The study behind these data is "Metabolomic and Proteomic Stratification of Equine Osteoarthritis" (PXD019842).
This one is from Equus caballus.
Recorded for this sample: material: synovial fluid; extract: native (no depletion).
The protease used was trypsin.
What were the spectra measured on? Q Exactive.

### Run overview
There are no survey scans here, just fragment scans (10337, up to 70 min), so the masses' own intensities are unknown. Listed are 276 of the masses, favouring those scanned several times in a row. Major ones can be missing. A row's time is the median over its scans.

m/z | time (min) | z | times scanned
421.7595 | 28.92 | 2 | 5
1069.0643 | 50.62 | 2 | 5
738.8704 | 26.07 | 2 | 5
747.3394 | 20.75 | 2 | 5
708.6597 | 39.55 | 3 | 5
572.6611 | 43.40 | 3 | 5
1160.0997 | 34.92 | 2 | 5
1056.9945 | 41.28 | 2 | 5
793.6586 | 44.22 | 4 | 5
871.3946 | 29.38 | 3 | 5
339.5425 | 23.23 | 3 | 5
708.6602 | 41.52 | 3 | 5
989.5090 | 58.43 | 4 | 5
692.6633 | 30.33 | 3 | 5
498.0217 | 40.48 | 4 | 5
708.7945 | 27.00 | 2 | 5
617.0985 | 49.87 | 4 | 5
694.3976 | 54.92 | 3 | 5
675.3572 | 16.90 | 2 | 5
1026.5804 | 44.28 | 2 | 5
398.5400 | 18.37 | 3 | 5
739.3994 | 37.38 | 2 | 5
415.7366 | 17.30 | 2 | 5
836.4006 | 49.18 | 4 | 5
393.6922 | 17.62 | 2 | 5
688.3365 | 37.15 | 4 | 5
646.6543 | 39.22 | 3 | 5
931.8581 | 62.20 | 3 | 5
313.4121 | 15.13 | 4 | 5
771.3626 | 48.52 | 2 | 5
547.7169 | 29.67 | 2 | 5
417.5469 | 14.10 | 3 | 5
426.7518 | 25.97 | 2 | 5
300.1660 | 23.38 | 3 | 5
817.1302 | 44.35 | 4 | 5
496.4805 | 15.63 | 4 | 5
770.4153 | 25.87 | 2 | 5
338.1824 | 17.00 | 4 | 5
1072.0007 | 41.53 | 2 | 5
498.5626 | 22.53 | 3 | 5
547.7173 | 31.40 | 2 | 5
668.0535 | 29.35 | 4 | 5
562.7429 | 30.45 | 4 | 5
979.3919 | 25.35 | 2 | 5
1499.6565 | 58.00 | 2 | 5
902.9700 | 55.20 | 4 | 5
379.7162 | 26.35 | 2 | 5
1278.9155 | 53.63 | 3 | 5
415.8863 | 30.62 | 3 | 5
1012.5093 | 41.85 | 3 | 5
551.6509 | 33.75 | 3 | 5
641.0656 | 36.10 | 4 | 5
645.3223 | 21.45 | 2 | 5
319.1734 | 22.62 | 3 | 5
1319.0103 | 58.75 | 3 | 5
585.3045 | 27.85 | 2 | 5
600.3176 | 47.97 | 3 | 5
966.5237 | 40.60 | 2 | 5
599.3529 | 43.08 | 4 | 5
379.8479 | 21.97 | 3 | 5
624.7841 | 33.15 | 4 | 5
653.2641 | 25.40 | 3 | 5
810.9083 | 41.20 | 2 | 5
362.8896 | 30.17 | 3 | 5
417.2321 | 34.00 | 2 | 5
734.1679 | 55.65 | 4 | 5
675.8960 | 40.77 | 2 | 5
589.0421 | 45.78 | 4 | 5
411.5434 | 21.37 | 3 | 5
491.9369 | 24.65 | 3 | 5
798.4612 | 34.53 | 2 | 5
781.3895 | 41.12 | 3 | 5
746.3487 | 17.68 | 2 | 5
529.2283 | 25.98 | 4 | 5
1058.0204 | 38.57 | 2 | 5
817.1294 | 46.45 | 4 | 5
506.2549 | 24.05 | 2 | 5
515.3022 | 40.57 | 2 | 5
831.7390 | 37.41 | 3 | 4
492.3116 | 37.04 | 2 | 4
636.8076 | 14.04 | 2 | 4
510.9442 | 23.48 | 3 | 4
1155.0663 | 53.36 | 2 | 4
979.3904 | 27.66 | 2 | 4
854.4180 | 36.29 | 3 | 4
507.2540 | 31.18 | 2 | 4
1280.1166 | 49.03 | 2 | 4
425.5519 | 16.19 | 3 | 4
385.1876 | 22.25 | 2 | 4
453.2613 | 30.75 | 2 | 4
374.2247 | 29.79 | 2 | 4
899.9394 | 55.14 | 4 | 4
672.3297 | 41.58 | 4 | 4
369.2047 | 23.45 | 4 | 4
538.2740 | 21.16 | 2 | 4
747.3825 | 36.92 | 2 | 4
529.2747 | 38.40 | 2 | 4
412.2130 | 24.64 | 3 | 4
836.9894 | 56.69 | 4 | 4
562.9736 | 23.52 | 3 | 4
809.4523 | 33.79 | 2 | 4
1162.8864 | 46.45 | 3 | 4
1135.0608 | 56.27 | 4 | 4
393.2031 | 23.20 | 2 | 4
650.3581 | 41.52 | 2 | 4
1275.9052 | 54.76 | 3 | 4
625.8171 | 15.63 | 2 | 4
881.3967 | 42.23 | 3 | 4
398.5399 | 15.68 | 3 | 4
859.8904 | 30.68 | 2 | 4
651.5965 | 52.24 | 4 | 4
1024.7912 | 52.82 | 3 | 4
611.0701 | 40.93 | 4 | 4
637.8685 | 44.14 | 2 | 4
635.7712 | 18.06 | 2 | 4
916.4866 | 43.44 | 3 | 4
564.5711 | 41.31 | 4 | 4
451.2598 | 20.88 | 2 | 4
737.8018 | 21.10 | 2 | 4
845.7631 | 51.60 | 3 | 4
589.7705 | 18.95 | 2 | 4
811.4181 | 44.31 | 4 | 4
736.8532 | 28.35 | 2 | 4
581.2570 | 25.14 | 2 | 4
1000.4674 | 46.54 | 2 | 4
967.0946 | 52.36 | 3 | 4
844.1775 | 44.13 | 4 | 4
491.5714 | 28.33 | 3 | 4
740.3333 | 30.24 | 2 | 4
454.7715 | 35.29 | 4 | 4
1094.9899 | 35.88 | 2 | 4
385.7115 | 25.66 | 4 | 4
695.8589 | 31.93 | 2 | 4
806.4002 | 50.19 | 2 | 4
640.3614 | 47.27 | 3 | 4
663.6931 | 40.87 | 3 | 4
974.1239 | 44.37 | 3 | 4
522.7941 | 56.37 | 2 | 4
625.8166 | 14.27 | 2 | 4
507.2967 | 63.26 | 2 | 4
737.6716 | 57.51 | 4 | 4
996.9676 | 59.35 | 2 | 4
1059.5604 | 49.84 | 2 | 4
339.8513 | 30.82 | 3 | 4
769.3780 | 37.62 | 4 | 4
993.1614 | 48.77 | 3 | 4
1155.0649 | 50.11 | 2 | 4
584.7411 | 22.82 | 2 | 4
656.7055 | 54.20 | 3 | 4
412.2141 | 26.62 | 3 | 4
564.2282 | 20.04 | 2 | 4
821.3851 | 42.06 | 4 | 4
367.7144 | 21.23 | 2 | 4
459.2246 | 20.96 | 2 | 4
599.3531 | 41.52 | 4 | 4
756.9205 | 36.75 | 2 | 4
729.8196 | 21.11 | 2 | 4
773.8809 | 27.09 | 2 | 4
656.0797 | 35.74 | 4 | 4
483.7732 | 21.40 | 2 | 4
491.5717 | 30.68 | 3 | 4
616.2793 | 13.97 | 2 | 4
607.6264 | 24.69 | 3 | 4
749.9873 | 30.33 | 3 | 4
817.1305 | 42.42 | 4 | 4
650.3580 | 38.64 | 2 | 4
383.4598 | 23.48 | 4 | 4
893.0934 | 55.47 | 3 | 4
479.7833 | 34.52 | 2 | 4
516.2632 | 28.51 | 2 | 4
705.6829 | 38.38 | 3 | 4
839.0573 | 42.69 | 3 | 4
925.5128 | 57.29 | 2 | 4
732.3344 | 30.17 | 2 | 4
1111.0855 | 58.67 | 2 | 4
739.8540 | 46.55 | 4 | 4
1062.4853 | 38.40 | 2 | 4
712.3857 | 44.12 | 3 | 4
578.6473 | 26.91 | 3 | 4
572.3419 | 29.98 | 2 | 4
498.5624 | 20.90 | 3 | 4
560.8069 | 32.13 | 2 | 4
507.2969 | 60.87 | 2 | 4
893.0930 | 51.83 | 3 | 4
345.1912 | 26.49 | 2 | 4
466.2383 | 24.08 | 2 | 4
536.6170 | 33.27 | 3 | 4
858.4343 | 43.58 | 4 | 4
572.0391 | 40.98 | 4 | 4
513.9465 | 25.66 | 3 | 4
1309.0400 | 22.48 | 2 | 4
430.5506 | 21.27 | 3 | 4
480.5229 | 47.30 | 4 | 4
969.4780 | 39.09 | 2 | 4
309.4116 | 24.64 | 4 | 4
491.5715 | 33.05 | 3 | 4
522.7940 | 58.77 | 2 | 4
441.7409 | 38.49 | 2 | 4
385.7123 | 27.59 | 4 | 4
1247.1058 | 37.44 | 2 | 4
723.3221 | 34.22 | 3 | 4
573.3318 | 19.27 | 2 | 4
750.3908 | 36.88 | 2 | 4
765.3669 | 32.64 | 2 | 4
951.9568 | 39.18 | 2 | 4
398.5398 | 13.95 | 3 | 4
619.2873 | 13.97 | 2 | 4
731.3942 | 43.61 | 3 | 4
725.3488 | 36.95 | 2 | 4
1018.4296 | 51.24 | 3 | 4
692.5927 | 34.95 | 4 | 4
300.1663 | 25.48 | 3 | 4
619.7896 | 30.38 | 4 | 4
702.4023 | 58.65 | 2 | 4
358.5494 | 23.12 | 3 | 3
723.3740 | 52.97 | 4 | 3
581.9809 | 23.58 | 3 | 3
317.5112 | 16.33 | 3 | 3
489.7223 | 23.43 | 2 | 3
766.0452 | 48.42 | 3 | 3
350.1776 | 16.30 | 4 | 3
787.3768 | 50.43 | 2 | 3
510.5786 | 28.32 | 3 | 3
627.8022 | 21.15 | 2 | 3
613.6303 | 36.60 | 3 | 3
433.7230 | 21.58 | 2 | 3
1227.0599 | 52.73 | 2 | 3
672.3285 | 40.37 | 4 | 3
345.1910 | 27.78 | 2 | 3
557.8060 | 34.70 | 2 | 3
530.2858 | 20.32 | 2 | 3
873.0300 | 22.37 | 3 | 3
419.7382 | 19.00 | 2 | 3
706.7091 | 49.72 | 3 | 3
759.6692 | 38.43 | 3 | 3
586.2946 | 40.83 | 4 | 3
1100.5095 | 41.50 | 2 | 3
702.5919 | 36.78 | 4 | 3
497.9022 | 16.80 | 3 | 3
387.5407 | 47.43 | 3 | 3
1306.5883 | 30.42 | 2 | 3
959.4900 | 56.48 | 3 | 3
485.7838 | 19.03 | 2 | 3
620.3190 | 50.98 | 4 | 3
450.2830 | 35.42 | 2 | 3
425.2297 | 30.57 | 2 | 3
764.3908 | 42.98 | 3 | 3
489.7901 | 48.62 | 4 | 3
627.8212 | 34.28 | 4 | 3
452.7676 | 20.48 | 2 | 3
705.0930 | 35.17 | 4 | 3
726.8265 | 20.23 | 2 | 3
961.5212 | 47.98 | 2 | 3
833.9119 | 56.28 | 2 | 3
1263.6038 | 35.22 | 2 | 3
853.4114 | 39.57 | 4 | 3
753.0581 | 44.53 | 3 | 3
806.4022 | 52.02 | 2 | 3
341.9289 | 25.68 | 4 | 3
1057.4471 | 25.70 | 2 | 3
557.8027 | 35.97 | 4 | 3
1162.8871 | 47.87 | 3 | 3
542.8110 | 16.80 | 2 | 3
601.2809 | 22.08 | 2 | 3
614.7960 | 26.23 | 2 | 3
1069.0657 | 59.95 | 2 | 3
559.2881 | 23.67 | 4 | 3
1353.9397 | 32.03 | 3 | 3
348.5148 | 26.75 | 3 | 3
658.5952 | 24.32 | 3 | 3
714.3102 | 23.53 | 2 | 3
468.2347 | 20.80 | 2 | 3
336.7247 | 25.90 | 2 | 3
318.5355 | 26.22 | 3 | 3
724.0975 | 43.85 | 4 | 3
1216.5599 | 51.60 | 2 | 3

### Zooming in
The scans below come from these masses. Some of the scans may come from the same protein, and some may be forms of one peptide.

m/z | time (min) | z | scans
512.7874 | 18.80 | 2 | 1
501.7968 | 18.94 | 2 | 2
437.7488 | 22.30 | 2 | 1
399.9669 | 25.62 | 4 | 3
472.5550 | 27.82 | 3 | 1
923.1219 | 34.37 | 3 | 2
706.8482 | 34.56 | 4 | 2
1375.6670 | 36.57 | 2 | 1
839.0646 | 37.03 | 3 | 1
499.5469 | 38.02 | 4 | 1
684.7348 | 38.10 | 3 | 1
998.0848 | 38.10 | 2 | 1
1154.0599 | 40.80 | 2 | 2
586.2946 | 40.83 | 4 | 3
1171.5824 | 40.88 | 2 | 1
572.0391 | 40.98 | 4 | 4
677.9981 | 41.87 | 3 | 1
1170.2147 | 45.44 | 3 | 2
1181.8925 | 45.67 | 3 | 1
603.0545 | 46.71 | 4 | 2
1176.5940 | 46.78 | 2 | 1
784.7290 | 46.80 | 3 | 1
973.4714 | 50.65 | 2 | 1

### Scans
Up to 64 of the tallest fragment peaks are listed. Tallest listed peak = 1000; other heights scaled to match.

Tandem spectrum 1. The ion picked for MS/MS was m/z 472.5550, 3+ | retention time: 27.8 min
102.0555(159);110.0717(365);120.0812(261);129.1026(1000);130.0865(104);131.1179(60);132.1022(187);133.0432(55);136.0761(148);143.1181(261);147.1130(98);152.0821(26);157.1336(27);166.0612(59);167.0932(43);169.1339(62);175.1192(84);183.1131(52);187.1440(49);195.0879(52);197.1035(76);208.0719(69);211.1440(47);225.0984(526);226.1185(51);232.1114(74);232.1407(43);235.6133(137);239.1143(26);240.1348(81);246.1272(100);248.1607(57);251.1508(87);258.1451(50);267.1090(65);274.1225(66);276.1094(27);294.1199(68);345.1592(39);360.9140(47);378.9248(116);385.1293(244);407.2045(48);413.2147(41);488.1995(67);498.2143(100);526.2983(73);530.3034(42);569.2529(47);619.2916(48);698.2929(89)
Explained peaks: 132.1022 y1, 619.2916 y5, 225.0984 b2, 385.1293 b3, 498.2143 b4, 569.2529 b5, 698.2929 b6, 197.1035 a2, 345.1592 int. C[Carbamidomethyl]IA, 488.1995 int. KEDD, 102.0555 Imm-E, 110.0717 Imm-H, 133.0432 Imm-C(cam)
Proposed peptide: SHC[Carbamidomethyl]IAEVKEDDL
ID confidence: high
Source protein: Albumin (ALB, P35747)

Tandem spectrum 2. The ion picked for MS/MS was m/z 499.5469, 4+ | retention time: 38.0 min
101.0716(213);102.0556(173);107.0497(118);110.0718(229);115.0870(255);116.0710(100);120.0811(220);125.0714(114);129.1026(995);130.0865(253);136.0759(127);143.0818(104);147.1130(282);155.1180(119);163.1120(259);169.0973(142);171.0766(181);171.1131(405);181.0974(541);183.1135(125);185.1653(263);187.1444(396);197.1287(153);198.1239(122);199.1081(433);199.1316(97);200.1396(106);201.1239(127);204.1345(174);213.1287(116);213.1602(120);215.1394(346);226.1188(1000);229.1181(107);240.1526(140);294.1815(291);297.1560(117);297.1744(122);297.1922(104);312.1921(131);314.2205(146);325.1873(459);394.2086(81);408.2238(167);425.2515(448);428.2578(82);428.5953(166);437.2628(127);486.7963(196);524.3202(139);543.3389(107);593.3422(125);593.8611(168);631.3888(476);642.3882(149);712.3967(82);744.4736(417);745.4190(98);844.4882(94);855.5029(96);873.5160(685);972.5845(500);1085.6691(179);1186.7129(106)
Explained peaks: 147.1130 y1, 204.1345 y2, 631.3888 y6, 744.4736 y7, 873.5160 y8, 437.2628 y8^2, 972.5845 y9, 486.7963 y9^2, 1085.6691 y10, 543.3389 y10^2, 1186.7129 y11, 593.8611 y11^2, 642.3882 y12^2, 428.5953 y12^3, 200.1396 b2, 297.1922 b3, 425.2515 b4, 213.1287 b4^2, 524.3202 b5, 712.3967 b7, 129.1026 y1-18, 130.0865 y1-17, 201.1239 y4-17^2, 855.5029 y8-18, 428.2578 y8-18^2, 183.1135 b2-17, 408.2238 b4-17, 593.3422 b6-18, 297.1744 b6-18^2, 294.1815 int. PTL-18, 297.1560 int. APQ, 312.1921 int. PTL, 325.1873 int. PQV, 101.0716 Imm-Q, 102.0556 Imm-E
Proposed peptide: KAPQVSTPTLVEIGRTLGK
ID confidence: high
Source protein: Albumin (ALB, P35747)

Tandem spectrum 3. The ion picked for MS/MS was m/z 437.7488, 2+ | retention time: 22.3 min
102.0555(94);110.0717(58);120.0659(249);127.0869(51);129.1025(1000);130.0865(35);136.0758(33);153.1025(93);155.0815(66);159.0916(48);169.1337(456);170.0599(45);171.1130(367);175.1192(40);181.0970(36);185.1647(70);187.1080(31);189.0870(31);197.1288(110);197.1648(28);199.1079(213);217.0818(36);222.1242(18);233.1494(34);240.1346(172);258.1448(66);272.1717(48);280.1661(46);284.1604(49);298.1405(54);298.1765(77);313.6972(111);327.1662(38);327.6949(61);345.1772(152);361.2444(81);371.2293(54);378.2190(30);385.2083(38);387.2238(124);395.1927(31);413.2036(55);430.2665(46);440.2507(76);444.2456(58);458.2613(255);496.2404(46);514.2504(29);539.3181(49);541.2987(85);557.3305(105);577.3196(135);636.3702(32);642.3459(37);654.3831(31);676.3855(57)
Explained peaks: 120.0659 y1, 233.1494 y2, 361.2444 y3, 577.3196 y5, 676.3855 y6, 387.2238 y7^2, 199.1079 b2, 298.1765 b3, 385.2083 b4, 514.2504 b5, 642.3459 b6, 378.2190 b7^2, 102.0555 y1-18, 181.0970 b2-18, 280.1661 b3-18, 496.2404 b5-18, 171.1130 a2, 284.1604 int. PVS, 327.1662 int. SEK-18, 345.1772 int. SEK, 371.2293 int. EKI, 413.2036 int. PVSE, 444.2456 int. VSEK, 458.2613 int. SEKI, 541.2987 int. PVSEK, 654.3831 int. PVSEKI
Proposed peptide: TPVSEKIT
ID confidence: high
Source protein: Albumin (ALB, P35747)

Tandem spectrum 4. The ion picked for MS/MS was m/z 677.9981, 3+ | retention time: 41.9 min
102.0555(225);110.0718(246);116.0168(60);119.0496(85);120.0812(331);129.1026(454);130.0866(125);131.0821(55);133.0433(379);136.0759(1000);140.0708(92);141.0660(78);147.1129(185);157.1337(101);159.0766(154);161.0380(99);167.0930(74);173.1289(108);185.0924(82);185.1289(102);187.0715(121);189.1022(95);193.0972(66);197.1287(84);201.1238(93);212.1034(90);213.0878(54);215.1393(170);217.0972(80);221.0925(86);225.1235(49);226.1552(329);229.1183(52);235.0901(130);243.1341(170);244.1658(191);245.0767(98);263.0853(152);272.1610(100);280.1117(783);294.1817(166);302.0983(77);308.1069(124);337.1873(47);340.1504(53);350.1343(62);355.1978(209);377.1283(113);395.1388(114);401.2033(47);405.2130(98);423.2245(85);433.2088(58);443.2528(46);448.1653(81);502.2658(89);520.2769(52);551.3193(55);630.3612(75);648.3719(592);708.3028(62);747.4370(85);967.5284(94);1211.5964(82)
Explained peaks: 147.1129 y1, 294.1817 y2, 423.2245 y3, 551.3193 y4, 648.3719 y5, 747.4370 y6, 967.5284 y8, 1211.5964 y10, 308.1069 b2, 395.1388 b3, 708.3028 b6, 129.1026 y1-18, 130.0866 y1-17, 405.2130 y3-18, 630.3612 y5-18, 377.1283 b3-18, 448.1653 b4-18, 133.0433 a1, 280.1117 a2, 131.0821 int. SA-28, 141.0660 int. SA-18, 157.1337 int. AL-28, 159.0766 int. SA, 185.1289 int. AL, 187.0715 int. EG, 193.0972 int. GY-28, 197.1287 int. VP, 201.1238 int. LD-28, 215.1393 int. LE-28, 221.0925 int. GY, 225.1235 int. LE-18, 226.1552 int. PK, 229.1183 int. LD, 243.1341 int. LE, 245.0767 int. DE, 272.1610 int. SAL, 302.0983 int. DEG, 337.1873 int. PKE-18, 350.1343 int. EGY, 355.1978 int. PKE, 401.2033 int. SALE, 502.2658 int. PKEF, 102.0555 Imm-E, 120.0812 Imm-F, 136.0759 Imm-Y
Proposed peptide: C[Carbamidomethyl]FSALELDEGYVPKEFK
ID confidence: high
Source protein: Albumin (ALB, P35747)

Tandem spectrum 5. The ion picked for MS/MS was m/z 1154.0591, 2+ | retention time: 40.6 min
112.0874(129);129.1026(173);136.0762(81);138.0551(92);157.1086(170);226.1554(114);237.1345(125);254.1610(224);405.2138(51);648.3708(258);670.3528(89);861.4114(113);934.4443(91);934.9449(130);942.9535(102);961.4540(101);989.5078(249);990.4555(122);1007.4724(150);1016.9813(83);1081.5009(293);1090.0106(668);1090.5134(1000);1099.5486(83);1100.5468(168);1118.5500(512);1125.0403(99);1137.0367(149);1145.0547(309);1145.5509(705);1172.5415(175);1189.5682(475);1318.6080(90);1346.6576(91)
Explained peaks: 670.3528 y5, 989.5078 y8, 1118.5500 y9, 1346.6576 y11, 254.1610 b2, 961.4540 b8, 1189.5682 b10, 1318.6080 b11, 1007.4724 b17^2, 129.1026 y1-18, 1100.5468 y9-18, 237.1345 b2-17, 1172.5415 b10-17, 1145.0547 prec-18^2, 1145.5509 prec-17^2, 226.1554 int. PK, 112.0874 Imm-R-17, 136.0762 Imm-Y
Proposed peptide: RPC[Carbamidomethyl]FSALELDEGYVPKEFK with a sodium ion in place of a proton (+21.982 Da) (unlocalised)
ID confidence: low
Source protein: Albumin (ALB, P35747), if the peptide is right

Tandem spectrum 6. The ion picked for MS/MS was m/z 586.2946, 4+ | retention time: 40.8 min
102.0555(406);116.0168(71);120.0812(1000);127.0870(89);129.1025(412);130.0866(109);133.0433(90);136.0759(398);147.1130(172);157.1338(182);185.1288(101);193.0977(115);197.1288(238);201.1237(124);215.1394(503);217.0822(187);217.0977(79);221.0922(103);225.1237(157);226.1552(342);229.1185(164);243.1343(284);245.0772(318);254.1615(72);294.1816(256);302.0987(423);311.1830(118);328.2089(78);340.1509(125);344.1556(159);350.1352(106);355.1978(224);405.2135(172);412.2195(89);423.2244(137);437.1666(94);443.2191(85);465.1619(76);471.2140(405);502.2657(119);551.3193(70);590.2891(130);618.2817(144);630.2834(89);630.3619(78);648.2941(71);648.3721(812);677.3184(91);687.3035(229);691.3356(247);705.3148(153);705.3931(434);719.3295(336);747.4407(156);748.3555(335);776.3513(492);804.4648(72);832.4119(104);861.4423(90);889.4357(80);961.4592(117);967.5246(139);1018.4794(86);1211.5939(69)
Compared with scan 4, this peptide measures about 310.18 Da heavier. Shared peaks include that scan's y1, y2, y3, y4, y5, y6, y8 and y10. Moved by the same mass: scan 4's b2 to 618.2817 (b4 here), b3 to 705.3148 (b5 here), b6 to 1018.4794 (b8 here).
Explained peaks: 147.1130 y1, 294.1816 y2, 423.2244 y3, 551.3193 y4, 648.3721 y5, 747.4407 y6, 967.5246 y8, 1211.5939 y10, 311.1830 b2, 471.2140 b3, 618.2817 b4, 705.3148 b5, 776.3513 b6, 889.4357 b7, 1018.4794 b8, 129.1025 y1-18, 130.0866 y1-17, 405.2135 y3-18, 630.3619 y5-18, 687.3035 b5-18, 344.1556 b5-18^2, 443.2191 a3, 590.2891 a4, 677.3184 a5, 748.3555 a6, 861.4423 a7, 157.1338 int. AL-28, 185.1288 int. AL, 193.0977 int. GY-28, 197.1288 int. VP, 201.1237 int. LD-28, 215.1394 int. LE-28, 217.0822 int. DE-28, 221.0922 int. GY, 225.1237 int. LE-18, 226.1552 int. PK, 229.1185 int. LD, 243.1343 int. LE, 245.0772 int. DE, 302.0987 int. DEG, 350.1352 int. EGY, 355.1978 int. PKE, 465.1619 int. DEGY, 502.2657 int. PKEF, 102.0555 Imm-E, 120.0812 Imm-F, 133.0433 Imm-C(cam), 136.0759 Imm-Y
Proposed peptide: [Carbamidomethyl]-RPC[Carbamidomethyl]FSALELDEGYVPKEFK
ID confidence: medium
Source protein: Albumin (ALB, P35747), if the peptide is right

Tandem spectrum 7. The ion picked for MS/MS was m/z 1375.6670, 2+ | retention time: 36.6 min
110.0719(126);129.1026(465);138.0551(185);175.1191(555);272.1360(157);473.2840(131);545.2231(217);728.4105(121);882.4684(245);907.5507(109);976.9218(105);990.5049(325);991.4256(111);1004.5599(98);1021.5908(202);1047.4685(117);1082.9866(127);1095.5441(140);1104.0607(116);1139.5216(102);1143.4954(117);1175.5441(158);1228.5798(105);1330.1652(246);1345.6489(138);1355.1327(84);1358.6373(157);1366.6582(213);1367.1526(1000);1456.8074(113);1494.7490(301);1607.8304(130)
Explained peaks: 175.1191 y1, 473.2840 y4, 907.5507 y8, 1021.5908 y9, 1494.7490 y13, 1607.8304 y14, 882.4684 y15^2, 990.5049 y17^2, 545.2231 b4, 1143.4954 b9, 1047.4685 b17^2, 1082.9866 b18^2, 1139.5216 b19^2, 272.1360 y2-17, 1004.5599 y9-17, 1366.6582 prec-18^2, 1367.1526 prec-17^2, 110.0719 Imm-H
Proposed peptide: C[Pyro-carbamidomethyl]C[Carbamidomethyl]KLPESERLPC[Carbamidomethyl]SENHLALALNR
ID confidence: medium
Source protein: Albumin (ALB, P35747), if the peptide is right

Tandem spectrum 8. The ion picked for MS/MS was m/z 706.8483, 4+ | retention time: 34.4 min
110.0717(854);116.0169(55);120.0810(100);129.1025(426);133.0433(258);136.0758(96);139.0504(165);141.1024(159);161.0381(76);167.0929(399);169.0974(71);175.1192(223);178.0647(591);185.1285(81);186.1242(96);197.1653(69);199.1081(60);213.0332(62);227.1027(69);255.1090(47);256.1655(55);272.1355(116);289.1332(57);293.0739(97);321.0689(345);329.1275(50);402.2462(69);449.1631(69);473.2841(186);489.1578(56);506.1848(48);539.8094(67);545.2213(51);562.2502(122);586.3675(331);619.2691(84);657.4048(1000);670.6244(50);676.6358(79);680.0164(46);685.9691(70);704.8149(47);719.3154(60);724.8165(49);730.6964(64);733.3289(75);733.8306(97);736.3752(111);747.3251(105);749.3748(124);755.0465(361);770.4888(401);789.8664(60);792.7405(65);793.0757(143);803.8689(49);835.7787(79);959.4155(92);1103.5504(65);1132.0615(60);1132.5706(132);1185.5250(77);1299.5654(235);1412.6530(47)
Explained peaks: no assignments
Proposed peptide: not identified

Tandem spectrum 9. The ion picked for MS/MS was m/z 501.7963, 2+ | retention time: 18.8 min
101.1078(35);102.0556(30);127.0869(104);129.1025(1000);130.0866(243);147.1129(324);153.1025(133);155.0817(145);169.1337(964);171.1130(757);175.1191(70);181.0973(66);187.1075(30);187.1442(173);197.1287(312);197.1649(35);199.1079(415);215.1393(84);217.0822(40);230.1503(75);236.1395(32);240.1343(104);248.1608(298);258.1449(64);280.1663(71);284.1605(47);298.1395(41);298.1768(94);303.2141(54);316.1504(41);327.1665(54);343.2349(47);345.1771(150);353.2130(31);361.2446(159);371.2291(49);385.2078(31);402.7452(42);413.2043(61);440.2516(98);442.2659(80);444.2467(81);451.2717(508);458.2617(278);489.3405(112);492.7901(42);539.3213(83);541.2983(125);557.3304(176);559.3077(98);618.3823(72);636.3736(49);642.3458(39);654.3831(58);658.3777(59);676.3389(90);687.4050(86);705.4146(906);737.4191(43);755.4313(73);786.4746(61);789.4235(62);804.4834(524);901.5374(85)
Against scan 3, the neutral mass is about 128.09 Da heavier. The peaks in common include that scan's b2, b3, b4 and b6. Shifted by that mass: scan 3's y1 to 248.1608 (y2 here), y2 to 361.2446 (y3 here), y3 to 489.3405 (y4 here), y5 to 705.4146 (y6 here), y6 to 804.4834 (y7 here).
Explained peaks: 147.1129 y1, 248.1608 y2, 361.2446 y3, 489.3405 y4, 618.3823 y5, 705.4146 y6, 353.2130 y6^2, 804.4834 y7, 402.7452 y7^2, 901.5374 y8, 451.2717 y8^2, 199.1079 b2, 298.1768 b3, 385.2078 b4, 642.3458 b6, 755.4313 b7, 129.1025 y1-18, 130.0866 y1-17, 230.1503 y2-18, 343.2349 y3-18, 687.4050 y6-18, 786.4746 y7-18, 442.2659 y8-18^2, 181.0973 b2-18, 280.1663 b3-18, 737.4191 b7-18, 171.1130 a2, 492.7901 prec-18^2, 169.1337 int. PV-28, 187.1075 int. VS, 187.1442 int. IT-28, 197.1287 int. PV, 215.1393 int. IT, 217.0822 int. SE, 240.1343 int. EK-18, 258.1449 int. EK, 284.1605 int. PVS, 298.1395 int. VSE-18, 316.1504 int. VSE, 327.1665 int. SEK-18, 345.1771 int. SEK, 371.2291 int. EKI, 413.2043 int. PVSE, 444.2467 int. VSEK, 458.2617 int. SEKI, 541.2983 int. PVSEK, 654.3831 int. PVSEKI, 101.1078 Imm-K, 102.0556 Imm-E
Proposed peptide: TPVSEKITK
ID confidence: high
Source protein: Albumin (ALB, P35747)

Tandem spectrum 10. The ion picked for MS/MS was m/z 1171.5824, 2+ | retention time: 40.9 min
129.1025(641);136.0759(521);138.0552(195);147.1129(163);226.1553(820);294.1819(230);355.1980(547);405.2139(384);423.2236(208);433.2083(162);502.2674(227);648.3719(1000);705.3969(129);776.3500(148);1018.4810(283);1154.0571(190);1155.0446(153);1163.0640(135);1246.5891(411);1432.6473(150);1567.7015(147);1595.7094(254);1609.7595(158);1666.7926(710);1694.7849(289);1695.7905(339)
Explained peaks: 147.1129 y1, 294.1819 y2, 423.2236 y3, 648.3719 y5, 776.3500 b6, 1018.4810 b8, 1246.5891 b10, 1432.6473 b12, 1595.7094 b13, 1694.7849 b14, 129.1025 y1-18, 405.2139 y3-18, 1666.7926 a14, 1163.0640 prec-17^2, 226.1553 int. PK, 355.1980 int. PKE, 502.2674 int. PKEF, 136.0759 Imm-Y, 1695.7905 b14 isotope
Proposed peptide: [Carbamidomethyl]-RPC[Carbamidomethyl]FSALELDEGYVPKEFK
ID confidence: low
Source protein: Albumin (ALB, P35747), if the peptide is right

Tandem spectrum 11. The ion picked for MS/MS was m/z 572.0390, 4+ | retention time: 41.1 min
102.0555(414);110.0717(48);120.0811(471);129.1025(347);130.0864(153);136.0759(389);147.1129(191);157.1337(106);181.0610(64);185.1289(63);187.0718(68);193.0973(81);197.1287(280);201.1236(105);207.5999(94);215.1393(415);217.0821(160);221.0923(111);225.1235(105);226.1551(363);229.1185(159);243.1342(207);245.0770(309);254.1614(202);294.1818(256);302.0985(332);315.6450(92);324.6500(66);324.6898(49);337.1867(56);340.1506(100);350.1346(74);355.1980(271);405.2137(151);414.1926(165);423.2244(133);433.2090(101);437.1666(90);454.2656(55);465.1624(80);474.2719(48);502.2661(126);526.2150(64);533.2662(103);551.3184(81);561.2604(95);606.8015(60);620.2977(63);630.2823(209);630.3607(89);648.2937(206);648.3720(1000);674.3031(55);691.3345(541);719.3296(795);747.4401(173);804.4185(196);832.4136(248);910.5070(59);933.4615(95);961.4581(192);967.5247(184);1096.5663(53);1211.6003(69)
Against scan 4, this peptide measures about 253.15 Da heavier. Shared peaks include that scan's y1, y2, y3, y4, y5, y6, y8 and y10. Shifted by that mass: that scan's b2 to 561.2604 (b4 here), b3 to 648.2937 (b5 here), b6 to 961.4581 (b8 here).
Explained peaks: 147.1129 y1, 294.1818 y2, 423.2244 y3, 551.3184 y4, 648.3720 y5, 324.6898 y5^2, 747.4401 y6, 910.5070 y7, 967.5247 y8, 1096.5663 y9, 1211.6003 y10, 254.1614 b2, 414.1926 b3, 207.5999 b3^2, 561.2604 b4, 648.2937 b5, 324.6500 b5^2, 719.3296 b6, 832.4136 b7, 961.4581 b8, 129.1025 y1-18, 130.0864 y1-17, 405.2137 y3-18, 630.3607 y5-18, 630.2823 b5-18, 315.6450 b5-18^2, 533.2662 a4, 620.2977 a5, 691.3345 a6, 804.4185 a7, 933.4615 a8, 157.1337 int. AL-28, 185.1289 int. AL, 187.0718 int. EG, 193.0973 int. GY-28, 197.1287 int. VP, 201.1236 int. LD-28, 215.1393 int. LE-28, 217.0821 int. DE-28, 221.0923 int. GY, 225.1235 int. LE-18, 226.1551 int. PK, 229.1185 int. LD, 243.1342 int. LE, 245.0770 int. DE, 302.0985 int. DEG, 337.1867 int. PKE-18, 350.1346 int. EGY, 355.1980 int. PKE, 454.2656 int. VPKE, 465.1624 int. DEGY, 502.2661 int. PKEF, 102.0555 Imm-E, 120.0811 Imm-F, 136.0759 Imm-Y
Proposed peptide: RPC[Carbamidomethyl]FSALELDEGYVPKEFK
ID confidence: high
Source protein: Albumin (ALB, P35747)

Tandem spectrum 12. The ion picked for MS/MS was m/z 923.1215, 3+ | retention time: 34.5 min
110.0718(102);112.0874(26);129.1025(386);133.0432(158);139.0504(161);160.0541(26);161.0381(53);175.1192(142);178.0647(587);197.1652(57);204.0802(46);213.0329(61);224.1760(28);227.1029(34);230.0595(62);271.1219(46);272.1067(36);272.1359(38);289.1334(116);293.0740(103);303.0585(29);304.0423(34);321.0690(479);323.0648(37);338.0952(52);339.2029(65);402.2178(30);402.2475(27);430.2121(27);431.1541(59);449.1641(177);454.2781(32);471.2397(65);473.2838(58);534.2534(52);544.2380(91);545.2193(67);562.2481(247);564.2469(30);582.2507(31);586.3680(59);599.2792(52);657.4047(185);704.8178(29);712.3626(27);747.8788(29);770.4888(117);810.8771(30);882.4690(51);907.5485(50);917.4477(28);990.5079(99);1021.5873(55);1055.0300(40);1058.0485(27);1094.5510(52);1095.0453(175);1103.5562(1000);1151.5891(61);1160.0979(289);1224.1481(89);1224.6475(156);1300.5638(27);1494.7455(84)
Explained peaks: 175.1192 y1, 402.2475 y3, 473.2838 y4, 586.3680 y5, 657.4047 y6, 770.4888 y7, 907.5485 y8, 454.2781 y8^2, 1021.5873 y9, 1494.7455 y13, 747.8788 y13^2, 882.4690 y15^2, 990.5079 y17^2, 1055.0300 y18^2, 1103.5562 y19^2, 1160.0979 y20^2, 1224.1481 y21^2, 321.0690 b2, 449.1641 b3, 562.2481 b4, 272.1359 y2-17, 1094.5510 y19-18^2, 1095.0453 y19-17^2, 1151.5891 y20-17^2, 303.0585 b2-18, 431.1541 b3-18, 544.2380 b4-18, 545.2193 b4-17, 133.0432 a1, 293.0740 a2, 534.2534 a4, 917.4477 prec-17^3, 227.1029 int. PE, 289.1334 int. C[Carbamidomethyl]K, 402.2178 int. C[Carbamidomethyl]KL, 599.2792 int. PESER, 712.3626 int. PESERL, 110.0718 Imm-H, 112.0874 Imm-R-17, 1224.6475 y21^2 isotope
Proposed peptide: C[Carbamidomethyl]C[Carbamidomethyl]KLPESERLPC[Carbamidomethyl]SENHLALALNR
ID confidence: high
Source protein: Albumin (ALB, P35747)

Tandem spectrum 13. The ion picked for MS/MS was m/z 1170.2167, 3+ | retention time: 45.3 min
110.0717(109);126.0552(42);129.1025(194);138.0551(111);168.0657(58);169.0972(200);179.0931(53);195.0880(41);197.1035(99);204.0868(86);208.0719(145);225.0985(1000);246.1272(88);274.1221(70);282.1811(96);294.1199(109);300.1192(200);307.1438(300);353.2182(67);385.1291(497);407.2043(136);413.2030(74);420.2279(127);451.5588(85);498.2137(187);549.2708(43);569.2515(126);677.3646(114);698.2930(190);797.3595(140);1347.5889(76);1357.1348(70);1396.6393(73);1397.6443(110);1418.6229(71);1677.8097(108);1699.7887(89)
Explained peaks: 307.1438 y2, 420.2279 y3, 549.2708 y4, 677.3646 y5, 1347.5889 y11, 1418.6229 y12, 1699.7887 y15, 225.0985 b2, 385.1291 b3, 498.2137 b4, 569.2515 b5, 698.2930 b6, 797.3595 b7, 1397.6443 b12, 129.1025 y1-18, 197.1035 a2, 169.0972 int. PA, 246.1272 int. C[Carbamidomethyl]I-28, 274.1221 int. C[Carbamidomethyl]I, 282.1811 int. LPA, 300.1192 int. PSD, 353.2182 int. PALA, 413.2030 int. DLPS, 110.0717 Imm-H
Proposed peptide: SHC[Carbamidomethyl]IAEVKEDDLPSDLPALAADFAEDKEIC[Carbamidomethyl]K and a sodium ion in place of a proton (+21.982 Da), position not fixed by the fragments
ID confidence: low
Source protein: Albumin (ALB, P35747), if the peptide is right

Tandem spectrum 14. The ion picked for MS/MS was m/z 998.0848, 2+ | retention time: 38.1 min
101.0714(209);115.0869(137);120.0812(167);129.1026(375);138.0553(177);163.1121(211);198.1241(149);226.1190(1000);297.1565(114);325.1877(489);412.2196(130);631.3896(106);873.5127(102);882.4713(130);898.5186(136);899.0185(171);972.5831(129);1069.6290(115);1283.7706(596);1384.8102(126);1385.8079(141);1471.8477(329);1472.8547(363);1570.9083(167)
The same neutral mass as scan 2, at another charge and at about the same time. The peaks in common include scan 2's y6, y8 and y9.
Explained peaks: 631.3896 y6, 873.5127 y8, 972.5831 y9, 1283.7706 y12, 1384.8102 y13, 1471.8477 y14, 1570.9083 y15, 898.5186 y17^2, 129.1026 y1-18, 297.1565 int. APQ, 325.1877 int. PQV, 412.2196 int. PQVS, 101.0714 Imm-Q, 899.0185 y17^2 isotope, 1385.8079 y13 isotope, 1472.8547 y14 isotope
Proposed peptide: KAPQVSTPTLVEIGRTLGK
ID confidence: fairly high
Source protein: Albumin (ALB, P35747)

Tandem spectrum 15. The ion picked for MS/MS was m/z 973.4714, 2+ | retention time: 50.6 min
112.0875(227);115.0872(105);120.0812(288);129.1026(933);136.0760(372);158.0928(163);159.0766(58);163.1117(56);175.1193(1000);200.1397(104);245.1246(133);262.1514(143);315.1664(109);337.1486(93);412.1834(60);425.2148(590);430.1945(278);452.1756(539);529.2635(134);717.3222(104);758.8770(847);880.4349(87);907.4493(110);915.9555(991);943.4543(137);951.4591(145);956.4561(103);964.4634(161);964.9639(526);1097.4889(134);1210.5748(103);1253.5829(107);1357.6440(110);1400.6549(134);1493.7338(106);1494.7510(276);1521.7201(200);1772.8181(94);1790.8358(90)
Explained peaks: 175.1193 y1, 262.1514 y2, 425.2148 y3, 717.3222 y5, 1494.7510 y12, 880.4349 y14^2, 915.9555 y15^2, 315.1664 b3, 452.1756 b4, 1521.7201 b13, 158.0928 y1-17, 245.1246 y2-17, 907.4493 y15-17^2, 951.4591 b9-18, 159.0766 a2, 1493.7338 a13, 964.4634 prec-18^2, 964.9639 prec-17^2, 200.1397 int. AK, 337.1486 int. AKD[Cation:Na], 112.0875 Imm-R-17, 120.0812 Imm-F, 136.0760 Imm-Y
Proposed peptide: DAKDVFLGTFLYEYSR plus a sodium ion in place of a proton (+21.982 Da), site not determined
ID confidence: fairly high
Source protein: Albumin (ALB, P35747)

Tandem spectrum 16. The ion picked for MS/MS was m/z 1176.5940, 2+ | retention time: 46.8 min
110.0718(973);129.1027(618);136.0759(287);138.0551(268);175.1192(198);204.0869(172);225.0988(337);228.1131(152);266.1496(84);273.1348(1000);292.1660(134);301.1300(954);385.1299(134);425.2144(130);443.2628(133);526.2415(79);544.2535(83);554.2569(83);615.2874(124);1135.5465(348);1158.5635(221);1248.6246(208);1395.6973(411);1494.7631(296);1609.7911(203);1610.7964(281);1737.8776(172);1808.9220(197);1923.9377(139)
Compared with scan 15, this peptide measures about 406.25 Da heavier. Recurring here: scan 15's y1, y3 and y12.
Explained peaks: 175.1192 y1, 425.2144 y3, 554.2569 y4, 1135.5465 y9, 1248.6246 y10, 1395.6973 y11, 1494.7631 y12, 1609.7911 y13, 1737.8776 y14, 1808.9220 y15, 1923.9377 y16, 301.1300 b2, 544.2535 b4, 615.2874 b5, 526.2415 b4-18, 273.1348 a2, 292.1660 int. YK, 443.2628 int. KDAK, 110.0718 Imm-H, 136.0759 Imm-Y, 1610.7964 y13 isotope
Proposed peptide: HYKDAKDVFLGTFLYEYSR
ID confidence: high
Source protein: Albumin (ALB, P35747)

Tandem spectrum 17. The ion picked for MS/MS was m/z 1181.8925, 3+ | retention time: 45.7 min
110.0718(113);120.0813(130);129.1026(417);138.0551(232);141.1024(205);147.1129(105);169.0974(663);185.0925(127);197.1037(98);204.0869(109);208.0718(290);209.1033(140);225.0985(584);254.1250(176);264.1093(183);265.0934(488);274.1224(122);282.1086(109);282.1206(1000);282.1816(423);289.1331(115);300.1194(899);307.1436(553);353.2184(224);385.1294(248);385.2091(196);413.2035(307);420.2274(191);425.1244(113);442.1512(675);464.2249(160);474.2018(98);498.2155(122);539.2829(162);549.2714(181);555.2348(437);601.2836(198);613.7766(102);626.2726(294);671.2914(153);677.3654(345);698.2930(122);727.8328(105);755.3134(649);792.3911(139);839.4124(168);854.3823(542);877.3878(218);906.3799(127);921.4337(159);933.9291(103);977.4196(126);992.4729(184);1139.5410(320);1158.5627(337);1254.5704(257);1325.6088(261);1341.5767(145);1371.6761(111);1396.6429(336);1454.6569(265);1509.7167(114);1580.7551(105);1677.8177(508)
Explained peaks: 147.1129 y1, 307.1436 y2, 420.2274 y3, 549.2714 y4, 677.3654 y5, 792.3911 y6, 921.4337 y7, 992.4729 y8, 1139.5410 y9, 1254.5704 y10, 1325.6088 y11, 1396.6429 y12, 1509.7167 y13, 1580.7551 y14, 1677.8177 y15, 839.4124 y15^2, 282.1206 b2, 442.1512 b3, 555.2348 b4, 626.2726 b5, 755.3134 b6, 854.3823 b7, 613.7766 b10^2, 1341.5767 b11, 671.2914 b11^2, 1454.6569 b12, 727.8328 b12^2, 877.3878 b15^2, 933.9291 b16^2, 129.1026 y1-18, 289.1331 y2-18, 264.1093 b2-18, 254.1250 a2, 141.1024 int. PA-28, 169.0974 int. PA, 185.0925 int. PS, 274.1224 int. C[Carbamidomethyl]I, 282.1086 int. PSD-18, 282.1816 int. LPA, 300.1194 int. PSD, 353.2184 int. PALA, 413.2035 int. DLPS, 474.2018 int. C[Carbamidomethyl]IAE, 539.2829 int. PALAAD, 110.0718 Imm-H, 120.0813 Imm-F
Proposed peptide: [Carbamidomethyl]-SHC[Carbamidomethyl]IAEVKEDDLPSDLPALAADFAEDKEIC[Carbamidomethyl]K
ID confidence: medium
Source protein: Albumin (ALB, P35747), if the peptide is right

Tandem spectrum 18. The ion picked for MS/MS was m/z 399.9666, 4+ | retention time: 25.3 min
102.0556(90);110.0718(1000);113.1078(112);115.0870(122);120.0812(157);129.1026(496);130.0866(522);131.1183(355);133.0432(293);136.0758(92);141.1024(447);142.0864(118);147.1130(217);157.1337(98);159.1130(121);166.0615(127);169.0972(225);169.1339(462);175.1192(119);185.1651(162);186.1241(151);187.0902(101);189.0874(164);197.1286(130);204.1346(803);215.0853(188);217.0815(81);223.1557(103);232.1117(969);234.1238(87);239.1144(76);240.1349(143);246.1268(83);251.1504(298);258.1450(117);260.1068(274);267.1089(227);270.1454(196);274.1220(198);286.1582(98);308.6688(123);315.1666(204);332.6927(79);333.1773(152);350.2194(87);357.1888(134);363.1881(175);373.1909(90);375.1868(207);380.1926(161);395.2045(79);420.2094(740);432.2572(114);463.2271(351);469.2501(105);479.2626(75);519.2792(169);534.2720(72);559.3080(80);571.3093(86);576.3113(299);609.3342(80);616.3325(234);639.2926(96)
Explained peaks: 147.1130 y1, 333.1773 y2, 420.2094 y3, 519.2792 y4, 616.3325 y5, 308.6688 y5^2, 274.1220 b2, 373.1909 b3, 129.1026 y1-18, 130.0866 y1-17, 315.1666 y2-18, 246.1268 a2, 350.2194 int. VLH, 380.1926 int. LHE, 395.2045 int. HEK, 479.2626 int. VLHE, 102.0556 Imm-E, 110.0718 Imm-H, 133.0432 Imm-C(cam)
Proposed peptide: LC[Carbamidomethyl]VLHEKTPVSE[Carbamidomethyl]K
ID confidence: medium
Source protein: Albumin (ALB, P35747), if the peptide is right

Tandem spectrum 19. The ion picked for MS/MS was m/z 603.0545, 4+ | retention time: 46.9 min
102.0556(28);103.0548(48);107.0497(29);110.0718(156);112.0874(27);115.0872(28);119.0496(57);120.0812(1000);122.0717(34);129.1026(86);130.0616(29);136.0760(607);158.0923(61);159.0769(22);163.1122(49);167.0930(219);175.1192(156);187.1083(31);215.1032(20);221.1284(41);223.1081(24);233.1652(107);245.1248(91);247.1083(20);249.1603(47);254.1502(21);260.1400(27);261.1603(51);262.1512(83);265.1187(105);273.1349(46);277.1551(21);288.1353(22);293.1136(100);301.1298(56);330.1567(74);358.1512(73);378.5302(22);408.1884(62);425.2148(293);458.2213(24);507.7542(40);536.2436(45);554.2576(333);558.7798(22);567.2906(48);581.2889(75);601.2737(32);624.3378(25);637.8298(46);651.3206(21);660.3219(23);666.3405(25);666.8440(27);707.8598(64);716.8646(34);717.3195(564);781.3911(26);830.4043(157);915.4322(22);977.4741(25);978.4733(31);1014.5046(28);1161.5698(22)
Explained peaks: 175.1192 y1, 262.1512 y2, 425.2148 y3, 554.2576 y4, 717.3195 y5, 830.4043 y6, 977.4741 y7, 358.1512 b2, 601.2737 b4, 915.4322 b7, 458.2213 b7^2, 1014.5046 b8, 507.7542 b8^2, 1161.5698 b9, 581.2889 b9^2, 637.8298 b10^2, 666.3405 b11^2, 716.8646 b12^2, 158.0923 y1-17, 245.1248 y2-17, 408.1884 y3-17, 536.2436 y4-18, 707.8598 b12-18^2, 781.3911 b13-18^2, 167.0930 a1, 330.1567 a2, 159.0769 int. GT, 187.1083 int. DV-28, 215.1032 int. DV, 233.1652 int. FL-28, 249.1603 int. LY-28, 261.1603 int. FL, 265.1187 int. YE-28, 277.1551 int. LY, 293.1136 int. YE, 102.0556 Imm-E, 110.0718 Imm-H, 112.0874 Imm-R-17, 120.0812 Imm-F, 136.0760 Imm-Y, 666.8440 b11^2 isotope, 978.4733 y7 isotope
Proposed peptide: [Carbamidomethyl]-HYKDAKDVFLGTFLYEYSR
ID confidence: low
Alternatives: H[Carbamidomethyl]YKDAKDVFLGTFLYEYSR [very low]; HYK[Carbamidomethyl]DAKDVFLGTFLYEYSR [very low]
Same sequence; the site is what is uncertain.
Source protein: Albumin (ALB, P35747), if the peptide is right

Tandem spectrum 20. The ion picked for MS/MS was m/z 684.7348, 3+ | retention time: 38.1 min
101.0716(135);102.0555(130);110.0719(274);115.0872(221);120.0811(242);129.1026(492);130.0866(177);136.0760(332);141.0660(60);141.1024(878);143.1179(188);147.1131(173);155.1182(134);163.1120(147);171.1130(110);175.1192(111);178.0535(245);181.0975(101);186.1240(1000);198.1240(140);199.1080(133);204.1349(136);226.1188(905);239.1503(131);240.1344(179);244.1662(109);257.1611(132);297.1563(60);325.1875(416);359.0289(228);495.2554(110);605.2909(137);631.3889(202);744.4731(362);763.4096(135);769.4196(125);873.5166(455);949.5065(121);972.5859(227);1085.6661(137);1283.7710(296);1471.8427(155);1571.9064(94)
Relative to scan 2, this peptide measures about 57.02 Da heavier. Shared peaks include scan 2's y1, y2, y6, y7, y8, y9 and y10. Shifted by that mass: that scan's b2 to 257.1611, b7 to 769.4196.
Explained peaks: 147.1131 y1, 204.1349 y2, 631.3889 y6, 744.4731 y7, 873.5166 y8, 972.5859 y9, 1085.6661 y10, 1283.7710 y12, 1471.8427 y14, 186.1240 b1, 257.1611 b2, 769.4196 b7, 129.1026 y1-18, 130.0866 y1-17, 239.1503 b2-18, 240.1344 b2-17, 120.0811 b2-18^2, 949.5065 b9-18, 143.1179 int. IG-28, 171.1130 int. IG, 181.0975 int. TP-18, 198.1240 int. PQ-28, 199.1080 int. TP, 226.1188 int. PQ, 297.1563 int. APQ, 325.1875 int. PQV, 101.0716 Imm-Q, 102.0555 Imm-E
Proposed peptide: [Carbamidomethyl]-KAPQVSTPTLVEIGRTLGK
ID confidence: medium
Alternatives: K[Carbamidomethyl]APQVSTPTLVEIGRTLGK [very low]
Same sequence; the site is what is uncertain.
Source protein: Albumin (ALB, P35747)

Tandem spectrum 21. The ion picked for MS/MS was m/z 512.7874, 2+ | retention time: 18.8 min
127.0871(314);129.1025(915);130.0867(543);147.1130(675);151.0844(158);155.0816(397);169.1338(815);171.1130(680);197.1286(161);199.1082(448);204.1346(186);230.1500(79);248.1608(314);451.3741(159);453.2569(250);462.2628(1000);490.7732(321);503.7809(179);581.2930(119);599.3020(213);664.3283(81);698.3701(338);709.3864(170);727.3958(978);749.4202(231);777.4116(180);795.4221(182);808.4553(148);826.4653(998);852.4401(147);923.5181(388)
Against scan 9, the neutral mass is about 21.98 Da heavier. Recurring here: that scan's b2, y1 and y2. Shifted by that mass: scan 9's b6 to 664.3283, b7 to 777.4116, y6 to 727.3958, y7 to 826.4653, y8 to 923.5181.
Explained peaks: 147.1130 y1, 248.1608 y2, 727.3958 y6, 826.4653 y7, 923.5181 y8, 462.2628 y8^2, 199.1082 b2, 664.3283 b6, 777.4116 b7, 129.1025 y1-18, 130.0867 y1-17, 230.1500 y2-18, 709.3864 y6-18, 808.4553 y7-18, 453.2569 y8-18^2, 171.1130 a2, 749.4202 a7, 503.7809 prec-18^2, 169.1338 int. PV-28, 197.1286 int. PV
Proposed peptide: TPVSEKITK, carrying a sodium ion in place of a proton (+21.982 Da) at an undetermined site
ID confidence: fairly high
Source protein: Albumin (ALB, P35747)

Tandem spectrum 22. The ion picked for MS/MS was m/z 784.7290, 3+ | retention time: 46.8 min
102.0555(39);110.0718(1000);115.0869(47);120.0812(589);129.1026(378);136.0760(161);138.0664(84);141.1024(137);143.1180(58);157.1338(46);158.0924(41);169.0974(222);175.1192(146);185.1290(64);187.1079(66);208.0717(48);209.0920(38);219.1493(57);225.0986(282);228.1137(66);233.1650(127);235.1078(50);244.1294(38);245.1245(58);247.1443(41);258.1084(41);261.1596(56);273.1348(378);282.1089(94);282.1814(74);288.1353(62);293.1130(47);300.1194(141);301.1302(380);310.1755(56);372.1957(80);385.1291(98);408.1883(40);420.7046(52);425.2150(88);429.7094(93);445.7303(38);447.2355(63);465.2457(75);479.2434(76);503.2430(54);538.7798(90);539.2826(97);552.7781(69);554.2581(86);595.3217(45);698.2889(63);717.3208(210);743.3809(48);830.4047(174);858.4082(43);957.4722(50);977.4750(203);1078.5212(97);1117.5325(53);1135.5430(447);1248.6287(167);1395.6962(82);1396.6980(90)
The same neutral mass as scan 16, at another charge and at about the same time. Recurring here: scan 16's b2, y1, y3, y4, y9, y10 and y11.
Explained peaks: 175.1192 y1, 425.2150 y3, 554.2581 y4, 717.3208 y5, 830.4047 y6, 977.4750 y7, 1078.5212 y8, 1135.5430 y9, 1248.6287 y10, 1395.6962 y11, 301.1302 b2, 743.3809 b6, 372.1957 b6^2, 858.4082 b7, 429.7094 b7^2, 957.4722 b8, 479.2434 b8^2, 552.7781 b9^2, 158.0924 y1-17, 245.1245 y2-17, 408.1883 y3-17, 1117.5325 y9-18, 420.7046 b7-18^2, 273.1348 a2, 219.1493 int. VF-28, 233.1650 int. FL-28, 244.1294 int. KD, 247.1443 int. VF, 261.1596 int. FL, 293.1130 int. YE, 102.0555 Imm-E, 110.0718 Imm-H, 120.0812 Imm-F, 136.0760 Imm-Y, 1396.6980 y11 isotope
Proposed peptide: HYKDAKDVFLGTFLYEYSR
ID confidence: high
Source protein: Albumin (ALB, P35747)

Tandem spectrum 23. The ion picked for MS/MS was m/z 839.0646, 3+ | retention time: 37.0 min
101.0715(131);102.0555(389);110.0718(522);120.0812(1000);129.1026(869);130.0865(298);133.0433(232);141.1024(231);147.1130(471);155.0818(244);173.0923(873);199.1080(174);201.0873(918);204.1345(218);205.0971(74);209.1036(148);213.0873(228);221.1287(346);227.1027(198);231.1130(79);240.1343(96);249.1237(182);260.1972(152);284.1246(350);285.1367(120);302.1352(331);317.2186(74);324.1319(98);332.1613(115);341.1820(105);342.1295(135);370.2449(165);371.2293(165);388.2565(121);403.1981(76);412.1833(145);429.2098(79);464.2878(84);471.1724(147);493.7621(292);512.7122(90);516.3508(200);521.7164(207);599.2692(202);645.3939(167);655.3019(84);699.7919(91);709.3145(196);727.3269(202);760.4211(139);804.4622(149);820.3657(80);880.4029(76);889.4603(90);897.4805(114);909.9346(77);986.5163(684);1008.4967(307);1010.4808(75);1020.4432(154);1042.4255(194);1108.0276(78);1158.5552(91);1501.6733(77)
Explained peaks: 147.1130 y1, 260.1972 y2, 388.2565 y3, 516.3508 y4, 645.3939 y5, 760.4211 y6, 889.4603 y7, 986.5163 y8, 493.7621 y8^2, 909.9346 y15^2, 201.0873 b2, 302.1352 b3, 1042.4255 b9, 521.7164 b9^2, 129.1026 y1-18, 130.0865 y1-17, 370.2449 y3-18, 371.2293 y3-17, 284.1246 b3-18, 512.7122 b9-18^2, 699.7919 b12-18^2, 173.0923 a2, 199.1080 int. PE-28, 209.1036 int. HA, 221.1287 int. TF-28, 227.1027 int. PE, 231.1130 int. TF-18, 249.1237 int. TF, 285.1367 int. FH, 342.1295 int. PED, 471.1724 int. PEDE, 599.2692 int. PEDEK, 727.3269 int. PEDEKQ, 101.0715 Imm-Q, 102.0555 Imm-E, 110.0718 Imm-H, 120.0812 Imm-F, 133.0433 Imm-C(cam)
Proposed peptide: AETFTFHADIC[Carbamidomethyl]TLPEDEKQIK with a sodium ion in place of a proton (+21.982 Da) (unlocalised)
ID confidence: fairly high
Source protein: Albumin (ALB, P35747)

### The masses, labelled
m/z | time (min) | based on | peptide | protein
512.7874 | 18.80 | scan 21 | TPVSEKITK and a sodium ion in place of a proton (+21.982 Da), position not fixed by the fragments | ALB
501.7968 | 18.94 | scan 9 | TPVSEKITK | ALB
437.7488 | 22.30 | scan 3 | TPVSEKIT | ALB
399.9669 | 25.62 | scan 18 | LC[Carbamidomethyl]VLHEKTPVSE[Carbamidomethyl]K (uncertain) | ALB, if the peptide is right
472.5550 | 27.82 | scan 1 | SHC[Carbamidomethyl]IAEVKEDDL | ALB
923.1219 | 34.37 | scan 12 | C[Carbamidomethyl]C[Carbamidomethyl]KLPESERLPC[Carbamidomethyl]SENHLALALNR | ALB
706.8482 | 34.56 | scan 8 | unlabelled | -
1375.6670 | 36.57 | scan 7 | C[Pyro-carbamidomethyl]C[Carbamidomethyl]KLPESERLPC[Carbamidomethyl]SENHLALALNR (uncertain) | ALB, if the peptide is right
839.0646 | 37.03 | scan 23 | AETFTFHADIC[Carbamidomethyl]TLPEDEKQIK with a sodium ion in place of a proton (+21.982 Da); the site is not settled | ALB
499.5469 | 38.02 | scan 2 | KAPQVSTPTLVEIGRTLGK | ALB
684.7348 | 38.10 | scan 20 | [Carbamidomethyl]-KAPQVSTPTLVEIGRTLGK (site uncertain) | ALB
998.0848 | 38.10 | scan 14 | KAPQVSTPTLVEIGRTLGK | ALB
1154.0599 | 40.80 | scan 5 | RPC[Carbamidomethyl]FSALELDEGYVPKEFK and a sodium ion in place of a proton (+21.982 Da), position not fixed by the fragments (only a guess) | ALB, if the peptide is right
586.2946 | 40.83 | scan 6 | [Carbamidomethyl]-RPC[Carbamidomethyl]FSALELDEGYVPKEFK (uncertain) | ALB, if the peptide is right
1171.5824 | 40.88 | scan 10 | [Carbamidomethyl]-RPC[Carbamidomethyl]FSALELDEGYVPKEFK (only a guess) | ALB, if the peptide is right
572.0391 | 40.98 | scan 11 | RPC[Carbamidomethyl]FSALELDEGYVPKEFK | ALB
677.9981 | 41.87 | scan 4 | C[Carbamidomethyl]FSALELDEGYVPKEFK | ALB
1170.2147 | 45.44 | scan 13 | SHC[Carbamidomethyl]IAEVKEDDLPSDLPALAADFAEDKEIC[Carbamidomethyl]K with a sodium ion in place of a proton (+21.982 Da); the site is not settled (only a guess) | ALB, if the peptide is right
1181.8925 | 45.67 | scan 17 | [Carbamidomethyl]-SHC[Carbamidomethyl]IAEVKEDDLPSDLPALAADFAEDKEIC[Carbamidomethyl]K (uncertain) | ALB, if the peptide is right
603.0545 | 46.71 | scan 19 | [Carbamidomethyl]-HYKDAKDVFLGTFLYEYSR (only a guess) | ALB, if the peptide is right
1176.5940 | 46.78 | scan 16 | HYKDAKDVFLGTFLYEYSR | ALB
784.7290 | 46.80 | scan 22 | HYKDAKDVFLGTFLYEYSR | ALB
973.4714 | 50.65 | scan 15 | DAKDVFLGTFLYEYSR + a sodium ion in place of a proton (+21.982 Da) (site open) | ALB

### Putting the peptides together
- Scans 1, 2, 3, 4, 9, 11, 12, 14, 15, 16, 20, 21, 22 and 23: 10 peptides of Albumin (ALB, P35747). These scans cover residues 310-321, 341-359, 437-455, 460-482, 490-498 and 508-547 of its 607 residues. Scans 5, 6, 7, 10, 13, 17, 18 and 19 may belong here too.